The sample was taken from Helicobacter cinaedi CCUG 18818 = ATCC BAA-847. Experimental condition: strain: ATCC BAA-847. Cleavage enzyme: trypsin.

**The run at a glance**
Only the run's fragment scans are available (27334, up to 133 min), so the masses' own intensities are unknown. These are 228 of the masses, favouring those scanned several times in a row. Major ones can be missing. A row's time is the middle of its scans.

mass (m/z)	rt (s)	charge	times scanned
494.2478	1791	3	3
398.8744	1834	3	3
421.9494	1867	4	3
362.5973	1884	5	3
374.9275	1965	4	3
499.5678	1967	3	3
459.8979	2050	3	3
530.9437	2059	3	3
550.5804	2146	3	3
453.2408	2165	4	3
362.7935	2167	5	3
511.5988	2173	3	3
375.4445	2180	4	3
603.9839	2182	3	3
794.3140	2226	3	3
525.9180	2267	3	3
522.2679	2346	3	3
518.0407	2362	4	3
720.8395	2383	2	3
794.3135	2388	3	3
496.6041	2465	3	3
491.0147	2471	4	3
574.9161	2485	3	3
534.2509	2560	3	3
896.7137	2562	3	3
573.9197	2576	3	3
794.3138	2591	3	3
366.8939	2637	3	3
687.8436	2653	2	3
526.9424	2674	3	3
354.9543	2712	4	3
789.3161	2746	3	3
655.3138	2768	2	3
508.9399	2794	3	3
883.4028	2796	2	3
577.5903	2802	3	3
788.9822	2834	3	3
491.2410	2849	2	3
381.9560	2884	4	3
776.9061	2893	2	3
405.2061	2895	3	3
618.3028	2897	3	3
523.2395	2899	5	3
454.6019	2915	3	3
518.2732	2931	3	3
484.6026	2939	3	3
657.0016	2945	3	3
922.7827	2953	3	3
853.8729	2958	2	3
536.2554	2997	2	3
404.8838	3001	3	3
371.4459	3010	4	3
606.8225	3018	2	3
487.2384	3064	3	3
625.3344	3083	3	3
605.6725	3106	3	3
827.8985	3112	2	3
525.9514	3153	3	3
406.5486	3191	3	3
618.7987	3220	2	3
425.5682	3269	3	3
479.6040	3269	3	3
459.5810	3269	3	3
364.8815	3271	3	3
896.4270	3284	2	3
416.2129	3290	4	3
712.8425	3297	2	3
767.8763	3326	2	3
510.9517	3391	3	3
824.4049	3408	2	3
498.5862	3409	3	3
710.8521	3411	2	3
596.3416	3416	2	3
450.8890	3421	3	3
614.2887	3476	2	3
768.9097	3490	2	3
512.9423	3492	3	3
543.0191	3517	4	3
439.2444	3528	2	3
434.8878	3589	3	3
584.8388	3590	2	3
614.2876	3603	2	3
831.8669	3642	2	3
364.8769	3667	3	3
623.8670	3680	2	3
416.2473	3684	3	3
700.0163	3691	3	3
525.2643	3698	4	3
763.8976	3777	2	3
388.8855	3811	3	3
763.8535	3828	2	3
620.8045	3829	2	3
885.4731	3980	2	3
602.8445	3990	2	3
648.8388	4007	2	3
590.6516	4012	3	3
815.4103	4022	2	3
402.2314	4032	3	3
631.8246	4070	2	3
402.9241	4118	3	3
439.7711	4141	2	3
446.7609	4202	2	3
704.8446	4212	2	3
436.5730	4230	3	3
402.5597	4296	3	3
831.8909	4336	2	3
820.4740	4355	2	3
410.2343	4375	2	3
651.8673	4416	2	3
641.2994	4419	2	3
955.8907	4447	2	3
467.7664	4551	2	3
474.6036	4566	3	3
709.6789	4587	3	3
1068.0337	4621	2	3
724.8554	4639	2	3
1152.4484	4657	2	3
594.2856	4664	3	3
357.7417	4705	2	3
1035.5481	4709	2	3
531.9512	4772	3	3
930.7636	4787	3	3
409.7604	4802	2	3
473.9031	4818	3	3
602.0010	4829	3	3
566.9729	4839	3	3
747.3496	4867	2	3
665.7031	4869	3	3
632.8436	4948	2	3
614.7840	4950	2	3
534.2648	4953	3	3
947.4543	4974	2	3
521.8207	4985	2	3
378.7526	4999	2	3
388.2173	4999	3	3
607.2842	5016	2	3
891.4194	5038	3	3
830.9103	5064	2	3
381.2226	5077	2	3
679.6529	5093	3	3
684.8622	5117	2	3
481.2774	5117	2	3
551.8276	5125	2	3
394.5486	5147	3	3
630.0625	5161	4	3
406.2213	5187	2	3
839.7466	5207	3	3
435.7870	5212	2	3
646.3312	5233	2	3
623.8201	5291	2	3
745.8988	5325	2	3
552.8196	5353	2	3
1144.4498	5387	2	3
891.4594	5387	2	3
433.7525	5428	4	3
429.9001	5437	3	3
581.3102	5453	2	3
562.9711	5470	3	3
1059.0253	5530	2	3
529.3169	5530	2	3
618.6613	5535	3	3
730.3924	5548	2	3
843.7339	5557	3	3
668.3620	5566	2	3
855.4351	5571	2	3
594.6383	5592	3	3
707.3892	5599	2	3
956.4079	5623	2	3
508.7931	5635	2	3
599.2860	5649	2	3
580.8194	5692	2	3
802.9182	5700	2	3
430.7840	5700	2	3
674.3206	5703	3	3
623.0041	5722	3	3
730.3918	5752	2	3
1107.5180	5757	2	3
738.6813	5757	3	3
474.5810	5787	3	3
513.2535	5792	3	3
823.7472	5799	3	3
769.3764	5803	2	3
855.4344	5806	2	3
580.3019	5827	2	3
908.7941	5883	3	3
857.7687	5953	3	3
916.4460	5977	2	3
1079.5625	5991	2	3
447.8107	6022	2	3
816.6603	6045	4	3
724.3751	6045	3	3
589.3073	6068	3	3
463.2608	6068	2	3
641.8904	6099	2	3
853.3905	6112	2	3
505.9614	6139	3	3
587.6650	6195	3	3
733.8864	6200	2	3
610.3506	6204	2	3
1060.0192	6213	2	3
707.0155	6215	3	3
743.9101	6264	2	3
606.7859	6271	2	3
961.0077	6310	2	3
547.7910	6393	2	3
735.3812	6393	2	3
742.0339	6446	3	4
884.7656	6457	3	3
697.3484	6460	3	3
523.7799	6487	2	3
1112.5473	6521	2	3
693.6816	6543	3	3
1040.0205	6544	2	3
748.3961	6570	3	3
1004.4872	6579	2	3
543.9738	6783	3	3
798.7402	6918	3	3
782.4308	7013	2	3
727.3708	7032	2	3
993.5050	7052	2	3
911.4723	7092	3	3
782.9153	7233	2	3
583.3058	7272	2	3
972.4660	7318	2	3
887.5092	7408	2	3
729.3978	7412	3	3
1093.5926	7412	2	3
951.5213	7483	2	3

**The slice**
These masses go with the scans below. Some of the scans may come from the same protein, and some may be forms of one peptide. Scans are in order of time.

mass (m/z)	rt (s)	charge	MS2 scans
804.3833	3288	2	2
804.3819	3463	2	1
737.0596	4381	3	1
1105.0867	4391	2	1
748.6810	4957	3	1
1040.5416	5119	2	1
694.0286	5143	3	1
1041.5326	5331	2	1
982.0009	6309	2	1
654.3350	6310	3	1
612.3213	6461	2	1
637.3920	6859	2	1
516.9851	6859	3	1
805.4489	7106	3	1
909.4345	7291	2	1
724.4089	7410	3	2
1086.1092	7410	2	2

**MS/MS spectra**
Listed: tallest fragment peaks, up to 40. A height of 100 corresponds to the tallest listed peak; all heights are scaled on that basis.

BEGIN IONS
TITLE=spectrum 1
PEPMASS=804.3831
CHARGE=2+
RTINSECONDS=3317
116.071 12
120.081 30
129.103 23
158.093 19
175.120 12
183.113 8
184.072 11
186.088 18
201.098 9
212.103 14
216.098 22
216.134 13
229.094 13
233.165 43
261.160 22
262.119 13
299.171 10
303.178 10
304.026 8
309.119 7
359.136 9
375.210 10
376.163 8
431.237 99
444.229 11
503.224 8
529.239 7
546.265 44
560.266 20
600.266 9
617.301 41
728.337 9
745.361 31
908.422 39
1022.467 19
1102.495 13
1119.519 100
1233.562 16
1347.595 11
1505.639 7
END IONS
Identified fragments: 175.120 -> y1 +R, 303.178 -> y2 +Q, 431.237 -> y3 +Q, 546.265 -> y4 +N[Deamidated], 617.301 -> y5 +A, 745.361 -> y6 +Q, 908.422 -> y7 +Y, 1022.467 -> y8 +N, 1119.519 -> y9 +P, 560.266 -> y9++, 1233.562 -> y10 +N, 1347.595 -> y11 +N, 261.160 -> b2 +LF, 158.093 -> y1-NH3, 529.239 -> y4-NH3, 728.337 -> y6-NH3, 503.224 -> y8-NH3++, 1102.495 -> y9-NH3, 233.165 -> a2, 201.098 -> NN-CO internal, 212.103 -> NP internal, 229.094 -> NN internal, 262.119 -> FN internal, 376.163 -> FNN internal, 120.081 -> F immonium
Best match: LFNNPNYQAN[Deamidated]QQR (0.98)

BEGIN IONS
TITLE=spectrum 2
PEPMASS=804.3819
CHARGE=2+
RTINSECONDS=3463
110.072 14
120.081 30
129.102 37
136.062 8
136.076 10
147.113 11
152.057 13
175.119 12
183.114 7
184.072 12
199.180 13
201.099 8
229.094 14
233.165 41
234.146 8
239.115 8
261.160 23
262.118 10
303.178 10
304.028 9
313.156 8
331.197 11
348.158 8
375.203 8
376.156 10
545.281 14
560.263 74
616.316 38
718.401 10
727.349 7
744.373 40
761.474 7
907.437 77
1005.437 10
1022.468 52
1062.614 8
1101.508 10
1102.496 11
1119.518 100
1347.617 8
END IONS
Same precursor as scan 1, but 2 min later. A modification may sit on another residue here, which would move the fragments between the two sites. Recurring here: scan 1's b2, y1, y2, y8, y9, y9++ and y11.
Identified fragments: 175.119 -> y1 +R, 303.178 -> y2 +Q, 545.281 -> y4 +NQ, 616.316 -> y5 +A, 744.373 -> y6 +Q, 907.437 -> y7 +Y, 1022.468 -> y8 +N[Deamidated], 1119.518 -> y9 +P, 560.263 -> y9++, 1347.617 -> y11 +NN, 261.160 -> b2 +LF, 375.203 -> b3 +N, 727.349 -> y6-NH3, 1005.437 -> y8-NH3, 1102.496 -> y9-NH3, 233.165 -> a2, 201.099 -> NN-CO internal, 229.094 -> NN internal, 262.118 -> FN internal, 120.081 -> F immonium, 136.076 -> Y immonium
Best match: LFNNPN[Deamidated]YQANQQR (0.99)

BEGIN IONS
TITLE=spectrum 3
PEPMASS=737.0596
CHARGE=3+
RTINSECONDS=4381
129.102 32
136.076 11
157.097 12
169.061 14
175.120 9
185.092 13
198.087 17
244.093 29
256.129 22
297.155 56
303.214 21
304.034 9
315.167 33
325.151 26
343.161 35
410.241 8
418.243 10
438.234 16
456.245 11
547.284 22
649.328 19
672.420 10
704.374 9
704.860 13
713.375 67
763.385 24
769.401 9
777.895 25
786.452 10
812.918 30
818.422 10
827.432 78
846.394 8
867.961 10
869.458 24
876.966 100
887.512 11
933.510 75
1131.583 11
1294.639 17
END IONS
Identified fragments: 303.214 -> y2 +RK, 418.243 -> y3 +D, 547.284 -> y4 +E, 846.394 -> y7 +PSD, 713.375 -> y12++, 777.895 -> y13++ +E, 827.432 -> y14++ +V, 876.966 -> y15++ +V, 933.510 -> y16++ +I, 244.093 -> b3 +EGG, 343.161 -> b4 +V, 456.245 -> b5 +I, 129.102 -> y1-H2O, 704.374 -> y12-H2O++, 704.860 -> y12-NH3++, 818.422 -> y14-H2O++, 867.961 -> y15-H2O++, 169.061 -> b2-H2O, 325.151 -> b4-H2O, 438.234 -> b5-H2O, 315.167 -> a4, 157.097 -> GV internal, 185.092 -> PS internal
Best match: EGGVIVVEPNLVRPSDEDRK selected as M+1 (0.99)

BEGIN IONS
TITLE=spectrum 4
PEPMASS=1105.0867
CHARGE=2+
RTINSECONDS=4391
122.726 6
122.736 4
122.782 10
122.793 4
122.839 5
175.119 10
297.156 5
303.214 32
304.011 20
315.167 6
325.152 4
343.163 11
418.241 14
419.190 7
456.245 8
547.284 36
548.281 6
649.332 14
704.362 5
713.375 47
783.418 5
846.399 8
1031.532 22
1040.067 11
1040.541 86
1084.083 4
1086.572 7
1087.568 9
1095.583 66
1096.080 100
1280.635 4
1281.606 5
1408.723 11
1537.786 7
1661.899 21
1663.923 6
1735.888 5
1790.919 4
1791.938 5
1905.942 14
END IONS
Identified fragments: 303.214 -> y2 +RK, 418.241 -> y3 +D, 547.284 -> y4 +E, 846.399 -> y7 +PSD, 713.375 -> y12++, 1040.067 -> y19++, 343.163 -> b4, 456.245 -> b5 +I, 783.418 -> b8 +VVE, 1661.899 -> b16, 1790.919 -> b17 +E, 1905.942 -> b18 +D, 1031.532 -> b19++ +R, 1408.723 -> y12-NH3, 704.362 -> y12-H2O++, 1537.786 -> y13-NH3, 1735.888 -> y15-NH3, 325.152 -> b4-H2O, 315.167 -> a4, 1095.583 -> parent-H2O++, 1096.080 -> parent-NH3++, 1791.938 -> b17 13C
Best match: EGGVIVVEPNLVRPSDEDRK selected as M+1 (0.90)

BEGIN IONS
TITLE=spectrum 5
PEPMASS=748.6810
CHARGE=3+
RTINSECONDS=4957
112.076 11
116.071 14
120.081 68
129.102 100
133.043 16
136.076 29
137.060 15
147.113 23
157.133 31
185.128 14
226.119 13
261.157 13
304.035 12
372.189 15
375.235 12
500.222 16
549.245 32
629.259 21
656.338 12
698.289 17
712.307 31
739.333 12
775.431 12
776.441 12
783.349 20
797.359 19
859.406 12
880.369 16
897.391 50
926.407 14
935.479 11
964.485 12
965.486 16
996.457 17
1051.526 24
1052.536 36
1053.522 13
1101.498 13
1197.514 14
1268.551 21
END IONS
Identified fragments: 147.113 -> y1 +K, 261.157 -> y2 +N, 549.245 -> y4 +C[Carbamidomethyl]Q, 712.307 -> y5 +Y, 783.349 -> y6 +A, 897.391 -> y7 +N, 996.457 -> y8 +V, 185.128 -> b2 +AL, 1101.498 -> b9, 129.102 -> y1-H2O, 372.189 -> y3-NH3, 880.369 -> y7-NH3, 157.133 -> a2, 629.259 -> PLC[Carbamidomethyl]EE internal, 120.081 -> F immonium, 133.043 -> C(cam) immonium, 136.076 -> Y immonium
Best match: ALKPLC[Carbamidomethyl]EEC[Carbamidomethyl]FVNAYC[Carbamidomethyl]QNK (0.99)

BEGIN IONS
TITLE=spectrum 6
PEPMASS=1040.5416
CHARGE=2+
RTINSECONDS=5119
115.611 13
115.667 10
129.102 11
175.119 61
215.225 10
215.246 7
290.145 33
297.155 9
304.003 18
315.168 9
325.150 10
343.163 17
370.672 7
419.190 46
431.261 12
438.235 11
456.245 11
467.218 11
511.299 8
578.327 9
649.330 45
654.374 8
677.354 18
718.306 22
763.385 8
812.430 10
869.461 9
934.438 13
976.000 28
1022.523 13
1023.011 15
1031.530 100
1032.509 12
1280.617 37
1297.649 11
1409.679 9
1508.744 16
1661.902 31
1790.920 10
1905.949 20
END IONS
Identified fragments: 175.119 -> y1 +R, 290.145 -> y2 +D, 419.190 -> y3 +E, 718.306 -> y6 +PSD, 1297.649 -> y11, 649.330 -> y11++, 763.385 -> y13++ +VE, 869.461 -> y15++ +IV, 976.000 -> y18++ +GGV, 343.163 -> b4, 456.245 -> b5 +I, 654.374 -> b7 +VV, 1661.902 -> b16, 1790.920 -> b17 +E, 1905.949 -> b18 +D, 1280.617 -> y11-NH3, 1409.679 -> y12-NH3, 1508.744 -> y13-NH3, 325.150 -> b4-H2O, 438.235 -> b5-H2O, 315.168 -> a4, 1031.530 -> parent-H2O++
Best match: EGGVIVVEPNLVRPSDEDR (0.99)

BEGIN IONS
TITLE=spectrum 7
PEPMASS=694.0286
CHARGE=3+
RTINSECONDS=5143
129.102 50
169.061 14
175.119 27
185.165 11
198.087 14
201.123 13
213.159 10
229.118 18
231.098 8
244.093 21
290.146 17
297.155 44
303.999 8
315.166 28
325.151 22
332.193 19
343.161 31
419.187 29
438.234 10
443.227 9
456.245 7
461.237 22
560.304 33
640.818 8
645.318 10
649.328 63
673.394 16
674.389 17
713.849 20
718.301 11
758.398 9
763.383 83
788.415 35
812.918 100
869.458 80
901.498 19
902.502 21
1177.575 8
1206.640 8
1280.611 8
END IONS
Same neutral mass as scan 6, in a different charge state and at about the same time. Recurring here: that scan's b5, y1, y2, y3, y6, y11++, y13++ and y15++.
Identified fragments: 175.119 -> y1 +R, 290.146 -> y2 +D, 419.187 -> y3 +E, 718.301 -> y6 +PSD, 649.328 -> y11++, 713.849 -> y12++ +E, 763.383 -> y13++ +V, 812.918 -> y14++ +V, 869.458 -> y15++ +I, 244.093 -> b3 +EGG, 343.161 -> b4 +V, 456.245 -> b5 +I, 1280.611 -> y11-NH3, 640.818 -> y11-NH3++, 169.061 -> b2-H2O, 325.151 -> b4-H2O, 438.234 -> b5-H2O, 315.166 -> a4, 185.165 -> VI-CO internal, 201.123 -> VE-CO internal, 213.159 -> VI internal, 229.118 -> VE internal
Best match: EGGVIVVEPNLVRPSDEDR (0.99)

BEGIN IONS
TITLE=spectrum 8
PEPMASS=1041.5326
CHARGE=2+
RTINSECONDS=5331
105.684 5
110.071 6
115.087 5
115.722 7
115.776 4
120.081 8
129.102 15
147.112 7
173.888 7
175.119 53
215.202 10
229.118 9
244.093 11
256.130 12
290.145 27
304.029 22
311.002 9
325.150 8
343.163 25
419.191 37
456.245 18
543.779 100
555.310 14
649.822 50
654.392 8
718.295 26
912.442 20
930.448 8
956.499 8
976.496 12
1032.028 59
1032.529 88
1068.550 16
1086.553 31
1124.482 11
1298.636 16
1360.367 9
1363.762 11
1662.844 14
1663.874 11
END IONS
Identified fragments: 175.119 -> y1 +R, 290.145 -> y2 +D, 419.191 -> y3 +E, 718.295 -> y6 +PSD, 1086.553 -> y9 +LVR, 543.779 -> y9++, 1298.636 -> y11 +PN[Deamidated], 649.822 -> y11++, 976.496 -> y18++, 244.093 -> b3 +EGG, 343.163 -> b4 +V, 456.245 -> b5 +I, 555.310 -> b6 +V, 654.392 -> b7 +V, 1363.762 -> b13, 1662.844 -> b16 +PSD, 1068.550 -> y9-H2O, 325.150 -> b4-H2O, 1032.028 -> parent-H2O++, 1032.529 -> parent-NH3++, 229.118 -> VE internal
Best match: EGGVIVVEPN[Deamidated]LVRPSDEDR selected as M+1 (0.90)

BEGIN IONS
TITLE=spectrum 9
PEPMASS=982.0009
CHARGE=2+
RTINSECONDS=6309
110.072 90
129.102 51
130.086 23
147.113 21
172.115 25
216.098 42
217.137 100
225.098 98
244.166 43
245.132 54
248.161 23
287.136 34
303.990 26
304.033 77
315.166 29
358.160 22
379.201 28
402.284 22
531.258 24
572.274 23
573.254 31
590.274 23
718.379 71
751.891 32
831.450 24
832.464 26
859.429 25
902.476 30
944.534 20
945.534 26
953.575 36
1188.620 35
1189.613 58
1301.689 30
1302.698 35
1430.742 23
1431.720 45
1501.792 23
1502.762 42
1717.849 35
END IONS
Identified fragments: 147.113 -> y1 +K, 590.274 -> y5, 718.379 -> y6 +K, 831.450 -> y7 +I, 944.534 -> y8 +L, 1188.620 -> y10 +DE, 1301.689 -> y11 +I, 1430.742 -> y12 +E, 1501.792 -> y13 +A, 245.132 -> b2 +ML, 531.258 -> b5 +SQA, 129.102 -> y1-H2O, 130.086 -> y1-NH3, 315.166 -> y3-H2O, 572.274 -> y5-H2O, 573.254 -> y5-NH3, 217.137 -> a2, 287.136 -> SQA internal, 358.160 -> EID internal, 945.534 -> y8 13C, 1189.613 -> y10 13C, 1302.698 -> y11 13C
Best match: MLSQAEIDELIKQEEGK selected as M+2 (0.98)

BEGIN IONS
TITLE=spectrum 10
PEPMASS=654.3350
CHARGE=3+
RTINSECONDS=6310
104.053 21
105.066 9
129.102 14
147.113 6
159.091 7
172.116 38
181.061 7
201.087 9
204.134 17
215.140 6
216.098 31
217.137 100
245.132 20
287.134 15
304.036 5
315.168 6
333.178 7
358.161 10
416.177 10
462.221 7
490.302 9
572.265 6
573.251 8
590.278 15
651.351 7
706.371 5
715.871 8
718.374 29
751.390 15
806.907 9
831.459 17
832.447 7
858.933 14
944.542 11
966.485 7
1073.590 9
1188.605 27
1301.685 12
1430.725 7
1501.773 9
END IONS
Identified fragments: 147.113 -> y1 +K, 204.134 -> y2 +G, 333.178 -> y3 +E, 462.221 -> y4 +E, 590.278 -> y5 +Q, 718.374 -> y6 +K, 831.459 -> y7 +I, 944.542 -> y8 +L, 1073.590 -> y9 +E, 1188.605 -> y10 +D, 1301.685 -> y11 +I, 651.351 -> y11++, 1430.725 -> y12 +E, 715.871 -> y12++, 1501.773 -> y13 +A, 751.390 -> y13++, 858.933 -> y15++ +SQ, 245.132 -> b2 +ML, 129.102 -> y1-H2O, 315.168 -> y3-H2O, 572.265 -> y5-H2O, 573.251 -> y5-NH3, 806.907 -> y14-NH3++, 217.137 -> a2, 201.087 -> AE internal, 216.098 -> SQ internal, 287.134 -> SQA internal, 358.161 -> EID internal, 416.177 -> SQAE internal, 104.053 -> M immonium
Best match: MLSQAEIDELIKQEEGK (0.99)

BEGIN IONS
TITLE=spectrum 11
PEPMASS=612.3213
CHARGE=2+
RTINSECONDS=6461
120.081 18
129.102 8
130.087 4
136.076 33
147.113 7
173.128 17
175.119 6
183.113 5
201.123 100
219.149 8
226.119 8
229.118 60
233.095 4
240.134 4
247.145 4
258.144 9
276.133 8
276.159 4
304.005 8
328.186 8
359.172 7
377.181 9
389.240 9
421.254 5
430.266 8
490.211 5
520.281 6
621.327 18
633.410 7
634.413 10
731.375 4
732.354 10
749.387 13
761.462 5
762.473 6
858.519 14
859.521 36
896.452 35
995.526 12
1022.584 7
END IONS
Identified fragments: 147.113 -> y1 +K, 276.159 -> y2 +E, 389.240 -> y3 +I, 520.281 -> y4 +M, 621.327 -> y5 +T, 749.387 -> y6 +Q, 896.452 -> y7 +F, 995.526 -> y8 +V, 229.118 -> b2 +DL, 328.186 -> b3 +V, 129.102 -> y1-H2O, 130.087 -> y1-NH3, 258.144 -> y2-H2O, 731.375 -> y6-H2O, 732.354 -> y6-NH3, 201.123 -> a2, 219.149 -> VF-CO internal, 233.095 -> TM internal, 247.145 -> VF internal, 276.133 -> FQ internal, 359.172 -> FQT-H2O internal, 377.181 -> FQT internal, 120.081 -> F immonium
Best match: DLVFQTMIEK (0.99)

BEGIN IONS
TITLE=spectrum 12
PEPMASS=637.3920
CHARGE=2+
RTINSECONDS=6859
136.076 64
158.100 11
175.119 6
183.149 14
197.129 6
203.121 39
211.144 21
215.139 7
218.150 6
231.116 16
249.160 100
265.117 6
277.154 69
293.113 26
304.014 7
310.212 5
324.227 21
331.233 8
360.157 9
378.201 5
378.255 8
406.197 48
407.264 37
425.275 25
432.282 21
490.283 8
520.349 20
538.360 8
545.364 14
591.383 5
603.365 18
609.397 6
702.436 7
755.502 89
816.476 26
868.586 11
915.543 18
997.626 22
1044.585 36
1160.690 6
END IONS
Identified fragments: 218.150 -> y2 +AK, 331.233 -> y3 +I, 432.282 -> y4 +T, 545.364 -> y5 +I, 755.502 -> y7 +PI, 378.255 -> y7++, 868.586 -> y8 +I, 997.626 -> y9 +E, 1160.690 -> y10 +Y, 277.154 -> b2 +IY, 406.197 -> b3 +E, 249.160 -> a2, 378.201 -> a3, 183.149 -> IP-CO internal, 197.129 -> IT-H2O internal, 211.144 -> IP internal, 215.139 -> IT internal, 265.117 -> YE-CO internal, 293.113 -> YE internal, 324.227 -> IPI internal, 425.275 -> PIIT internal, 538.360 -> PIITI internal, 609.397 -> PIITIA internal, 136.076 -> Y immonium
Best match: IYEIPIITIAK (0.99)
Likely interfering peptide: MVEVNVIALMR [z=2] - 175.119 -> y1, 231.116 -> b2, 360.157 -> b3, 490.283 -> y4, 603.365 -> y5, 702.436 -> y6, 816.476 -> y7, 915.543 -> y8, 1044.585 -> y9

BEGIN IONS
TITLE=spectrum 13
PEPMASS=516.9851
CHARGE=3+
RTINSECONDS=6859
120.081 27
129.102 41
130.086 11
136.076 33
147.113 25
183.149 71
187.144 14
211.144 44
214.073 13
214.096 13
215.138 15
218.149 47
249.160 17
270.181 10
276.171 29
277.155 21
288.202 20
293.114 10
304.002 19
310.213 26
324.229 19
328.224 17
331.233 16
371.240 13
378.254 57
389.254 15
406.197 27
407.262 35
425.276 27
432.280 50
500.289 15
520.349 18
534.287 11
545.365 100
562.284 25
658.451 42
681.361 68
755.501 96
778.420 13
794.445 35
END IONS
Compared with scan 12, this peptide measures about 275.16 Da heavier. Recurring here: scan 12's y2, y3, y4, y5, y7 and y7++. Moved by the same mass: that scan's b3 to 681.361 (b5 here).
Identified fragments: 147.113 -> y1 +K, 218.149 -> y2 +A, 331.233 -> y3 +I, 432.280 -> y4 +T, 545.365 -> y5 +I, 658.451 -> y6 +I, 755.501 -> y7 +P, 378.254 -> y7++, 276.171 -> b2 +FK, 389.254 -> b3 +I, 681.361 -> b5 +YE, 794.445 -> b6 +I, 129.102 -> y1-H2O, 130.086 -> y1-NH3, 371.240 -> b3-H2O, 183.149 -> IP-CO internal, 187.144 -> IT-CO internal, 211.144 -> IP internal, 215.138 -> IT internal, 249.160 -> IY-CO internal, 277.155 -> IY internal, 293.114 -> YE internal, 310.213 -> IIT-H2O internal, 324.229 -> IPI internal, 328.224 -> IIT internal, 406.197 -> IYE internal, 425.276 -> PIIT internal, 534.287 -> KIYE internal, 120.081 -> F immonium, 136.076 -> Y immonium
Best match: FKIYEIPIITIAK (0.99)

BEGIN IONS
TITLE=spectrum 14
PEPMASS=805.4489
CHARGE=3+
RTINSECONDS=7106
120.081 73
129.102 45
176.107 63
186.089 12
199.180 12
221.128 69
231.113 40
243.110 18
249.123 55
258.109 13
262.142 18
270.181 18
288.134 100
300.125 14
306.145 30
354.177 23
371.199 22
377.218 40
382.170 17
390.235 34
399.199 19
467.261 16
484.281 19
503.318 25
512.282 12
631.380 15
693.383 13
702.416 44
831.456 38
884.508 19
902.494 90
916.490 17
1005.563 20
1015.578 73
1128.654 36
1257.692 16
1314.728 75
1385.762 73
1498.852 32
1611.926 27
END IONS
Identified fragments: 262.142 -> y2 +DK, 390.235 -> y3 +K, 503.318 -> y4 +I, 631.380 -> y5 +Q, 702.416 -> y6 +A, 831.456 -> y7 +E, 902.494 -> y8 +A, 1015.578 -> y9 +L, 1128.654 -> y10 +I, 1257.692 -> y11 +E, 1314.728 -> y12 +G, 1385.762 -> y13 +A, 693.383 -> y13++, 1498.852 -> y14 +L, 1611.926 -> y15 +L, 884.508 -> y17++ +GV, 1005.563 -> y20++ +GGQ, 249.123 -> b2 +FT, 306.145 -> b3 +G, 916.490 -> b10, 129.102 -> y1-H2O, 231.113 -> b2-H2O, 288.134 -> b3-H2O, 221.128 -> a2, 186.089 -> GQ internal, 243.110 -> GGQ internal, 258.109 -> AGE internal, 270.181 -> GVL internal, 120.081 -> F immonium
Best match: FTGVGGQGVLLAGEILAEAQIKDK (0.99)

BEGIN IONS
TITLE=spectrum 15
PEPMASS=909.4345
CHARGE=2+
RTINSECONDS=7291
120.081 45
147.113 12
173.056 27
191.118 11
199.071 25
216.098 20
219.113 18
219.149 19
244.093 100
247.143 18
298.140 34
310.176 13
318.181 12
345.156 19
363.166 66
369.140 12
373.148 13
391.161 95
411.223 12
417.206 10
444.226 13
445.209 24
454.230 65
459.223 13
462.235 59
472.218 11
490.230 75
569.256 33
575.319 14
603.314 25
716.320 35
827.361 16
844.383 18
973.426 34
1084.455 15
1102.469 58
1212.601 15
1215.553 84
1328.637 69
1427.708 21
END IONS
Identified fragments: 147.113 -> y1 +K, 310.176 -> y2 +Y, 454.230 -> y4 +GS, 569.256 -> y5 +D, 716.320 -> y6 +F, 844.383 -> y7 +Q, 973.426 -> y8 +E, 1102.469 -> y9 +E, 1215.553 -> y10 +I, 1328.637 -> y11 +I, 1427.708 -> y12 +V, 173.056 -> b2 +N[Deamidated]G, 244.093 -> b3 +A, 391.161 -> b4 +F, 490.230 -> b5 +V, 603.314 -> b6 +I, 827.361 -> y7-NH3, 1084.455 -> y9-H2O, 373.148 -> b4-H2O, 472.218 -> b5-H2O, 216.098 -> a3, 363.166 -> a4, 462.235 -> a5, 575.319 -> a6, 191.118 -> AF-CO internal, 219.113 -> AF internal, 219.149 -> FV-CO internal, 247.143 -> FV internal, 318.181 -> AFV internal, 120.081 -> F immonium
Best match: N[Deamidated]GAFVIIEEQFDGSYK (0.98)

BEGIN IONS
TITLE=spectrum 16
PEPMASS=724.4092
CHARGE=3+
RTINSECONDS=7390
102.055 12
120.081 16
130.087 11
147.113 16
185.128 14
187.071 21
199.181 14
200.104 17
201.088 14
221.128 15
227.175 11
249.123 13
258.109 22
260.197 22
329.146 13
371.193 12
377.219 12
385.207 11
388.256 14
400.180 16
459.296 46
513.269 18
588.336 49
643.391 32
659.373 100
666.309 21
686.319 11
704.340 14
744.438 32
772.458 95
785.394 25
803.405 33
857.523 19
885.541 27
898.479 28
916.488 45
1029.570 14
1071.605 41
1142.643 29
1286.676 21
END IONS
Compared with scan 14, this peptide measures about 243.12 Da lighter. Recurring here: that scan's b2 and b10. Shifted by that mass: that scan's y3 to 147.113 (y1 here), y4 to 260.197 (y2 here), y5 to 388.256 (y3 here), y6 to 459.296 (y4 here), y7 to 588.336 (y5 here).
Identified fragments: 147.113 -> y1 +K, 260.197 -> y2 +I, 388.256 -> y3 +Q, 459.296 -> y4 +A, 588.336 -> y5 +E, 659.373 -> y6 +A, 772.458 -> y7 +L, 885.541 -> y8 +I, 1071.605 -> y10 +GE, 1142.643 -> y11 +A, 249.123 -> b2 +FT, 704.340 -> b8, 803.405 -> b9 +V, 916.488 -> b10 +L, 1029.570 -> b11 +L, 1286.676 -> b14 +AGE, 130.087 -> y1-NH3, 686.319 -> b8-H2O, 785.394 -> b9-H2O, 898.479 -> b10-H2O, 221.128 -> a2, 185.128 -> LA internal, 187.071 -> GE internal, 199.181 -> LL-CO internal, 200.104 -> AQ internal, 201.088 -> AE internal, 227.175 -> LL internal, 258.109 -> AGE internal, 329.146 -> EAQ internal, 371.193 -> LAGE internal, 385.207 -> LAEA internal, 400.180 -> AEAQ internal, 102.055 -> E immonium, 120.081 -> F immonium
Best match: FTGVGGQGVLLAGEILAEAQIK (0.99)

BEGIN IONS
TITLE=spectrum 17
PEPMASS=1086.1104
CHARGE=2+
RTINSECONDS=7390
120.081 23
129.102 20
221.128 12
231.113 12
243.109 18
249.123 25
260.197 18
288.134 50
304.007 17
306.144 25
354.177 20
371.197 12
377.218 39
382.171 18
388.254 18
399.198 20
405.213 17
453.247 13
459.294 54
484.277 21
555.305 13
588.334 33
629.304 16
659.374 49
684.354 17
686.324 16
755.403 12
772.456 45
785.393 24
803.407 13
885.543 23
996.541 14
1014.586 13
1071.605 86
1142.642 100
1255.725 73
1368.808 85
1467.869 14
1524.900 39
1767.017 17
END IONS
The same neutral mass as scan 16, at another charge and at about the same time. The peaks in common include scan 16's y3, y4, y5, y6, y7, y8, y10 and y11.
Identified fragments: 260.197 -> y2 +IK, 388.254 -> y3 +Q, 459.294 -> y4 +A, 588.334 -> y5 +E, 659.374 -> y6 +A, 772.456 -> y7 +L, 885.543 -> y8 +I, 1014.586 -> y9 +E, 1071.605 -> y10 +G, 1142.642 -> y11 +A, 1255.725 -> y12 +L, 1368.808 -> y13 +L, 1467.869 -> y14 +V, 1524.900 -> y15 +G, 1767.017 -> y18 +GGQ, 249.123 -> b2 +FT, 306.144 -> b3 +G, 405.213 -> b4 +V, 803.407 -> b9, 129.102 -> y1-H2O, 231.113 -> b2-H2O, 288.134 -> b3-H2O, 629.304 -> b7-H2O, 686.324 -> b8-H2O, 785.393 -> b9-H2O, 221.128 -> a2, 377.218 -> a4, 243.109 -> GGQ internal, 120.081 -> F immonium
Best match: FTGVGGQGVLLAGEILAEAQIK (0.99)

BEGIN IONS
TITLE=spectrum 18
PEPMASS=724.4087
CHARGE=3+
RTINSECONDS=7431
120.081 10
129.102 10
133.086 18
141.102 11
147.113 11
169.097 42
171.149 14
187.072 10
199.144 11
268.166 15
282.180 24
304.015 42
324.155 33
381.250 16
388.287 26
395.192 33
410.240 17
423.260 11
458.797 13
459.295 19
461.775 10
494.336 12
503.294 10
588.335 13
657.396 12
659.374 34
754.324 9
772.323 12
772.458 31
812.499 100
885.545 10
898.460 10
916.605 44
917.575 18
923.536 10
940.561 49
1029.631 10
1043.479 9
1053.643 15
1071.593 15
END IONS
The same precursor as scan 16. The peaks in common include scan 16's y1, y4, y5, y6, y7, y8 and y10.
Identified fragments: 147.113 -> y1 +K, 459.295 -> y4 +AQI, 588.335 -> y5 +E, 659.374 -> y6 +A, 772.458 -> y7 +L, 885.545 -> y8 +I, 1071.593 -> y10 +GE, 129.102 -> y1-H2O, 120.081 -> F immonium
Best match: FTGVGGQGVLLAGEILAEAQIK (0.90)

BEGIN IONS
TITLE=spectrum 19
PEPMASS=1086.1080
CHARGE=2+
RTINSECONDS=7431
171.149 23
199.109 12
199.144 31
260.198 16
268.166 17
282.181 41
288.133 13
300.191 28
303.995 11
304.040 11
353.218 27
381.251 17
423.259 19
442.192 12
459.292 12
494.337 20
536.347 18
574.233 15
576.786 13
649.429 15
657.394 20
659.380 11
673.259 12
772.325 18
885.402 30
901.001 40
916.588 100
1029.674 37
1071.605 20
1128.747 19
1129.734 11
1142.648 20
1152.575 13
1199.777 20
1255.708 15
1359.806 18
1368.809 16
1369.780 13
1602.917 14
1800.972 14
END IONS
Same neutral mass as scan 18, at another charge and at about the same time. The peaks in common include scan 18's y4, y6 and y10.
Identified fragments: 260.198 -> y2 +IK, 459.292 -> y4 +AQ, 659.380 -> y6 +AE, 1071.605 -> y10, 1142.648 -> y11 +A, 1255.708 -> y12 +L, 1368.809 -> y13 +L, 288.133 -> b3-H2O
Best match: FTGVGGQGVLLAGEILAEAQIK (0.90)

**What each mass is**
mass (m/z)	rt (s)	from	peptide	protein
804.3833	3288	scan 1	LFNNPNYQAN[Deamidated]QQR	Lipoprotein (A0AAI8MM05)
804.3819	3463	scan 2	LFNNPN[Deamidated]YQANQQR	Lipoprotein (A0AAI8MM05)
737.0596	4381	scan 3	EGGVIVVEPNLVRPSDEDRK selected as M+1	oorC
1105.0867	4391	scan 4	EGGVIVVEPNLVRPSDEDRK selected as M+1	oorC
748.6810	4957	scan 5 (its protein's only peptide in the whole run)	ALKPLC[Carbamidomethyl]EEC[Carbamidomethyl]FVNAYC[Carbamidomethyl]QNK	nth (rests on one peptide)
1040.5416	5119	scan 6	EGGVIVVEPNLVRPSDEDR	oorC
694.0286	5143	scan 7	EGGVIVVEPNLVRPSDEDR	oorC
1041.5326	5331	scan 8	EGGVIVVEPN[Deamidated]LVRPSDEDR selected as M+1	oorC
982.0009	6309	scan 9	MLSQAEIDELIKQEEGK selected as M+2	Lipoprotein (A0AAI8MM05)
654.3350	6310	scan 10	MLSQAEIDELIKQEEGK	Lipoprotein (A0AAI8MM05)
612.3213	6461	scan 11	DLVFQTMIEK	oorC
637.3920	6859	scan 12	IYEIPIITIAK	oorC
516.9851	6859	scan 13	FKIYEIPIITIAK	oorC
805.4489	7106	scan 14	FTGVGGQGVLLAGEILAEAQIKDK	oorC
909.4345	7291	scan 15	N[Deamidated]GAFVIIEEQFDGSYK	Lipoprotein (A0AAI8MM05)
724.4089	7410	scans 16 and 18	FTGVGGQGVLLAGEILAEAQIK	oorC
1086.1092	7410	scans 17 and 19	FTGVGGQGVLLAGEILAEAQIK	oorC

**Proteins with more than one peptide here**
- Scans 1, 2, 9, 10 and 15: 3 peptides of Lipoprotein (HCBAA847_0805, A0AAI8MM05). These scans cover residues 46-61, 84-100 and 139-151 of its 205 residues.
- Scans 3, 4, 6, 7, 8, 11, 12, 13, 14, 16, 17, 18 and 19: 7 peptides of 2-oxoglutarate-acceptor oxidoreductase subunit OorC (oorC, A0AAI8MNM4). These scans cover residues 6-29, 88-107, 109-121 and 148-157 of its 184 residues.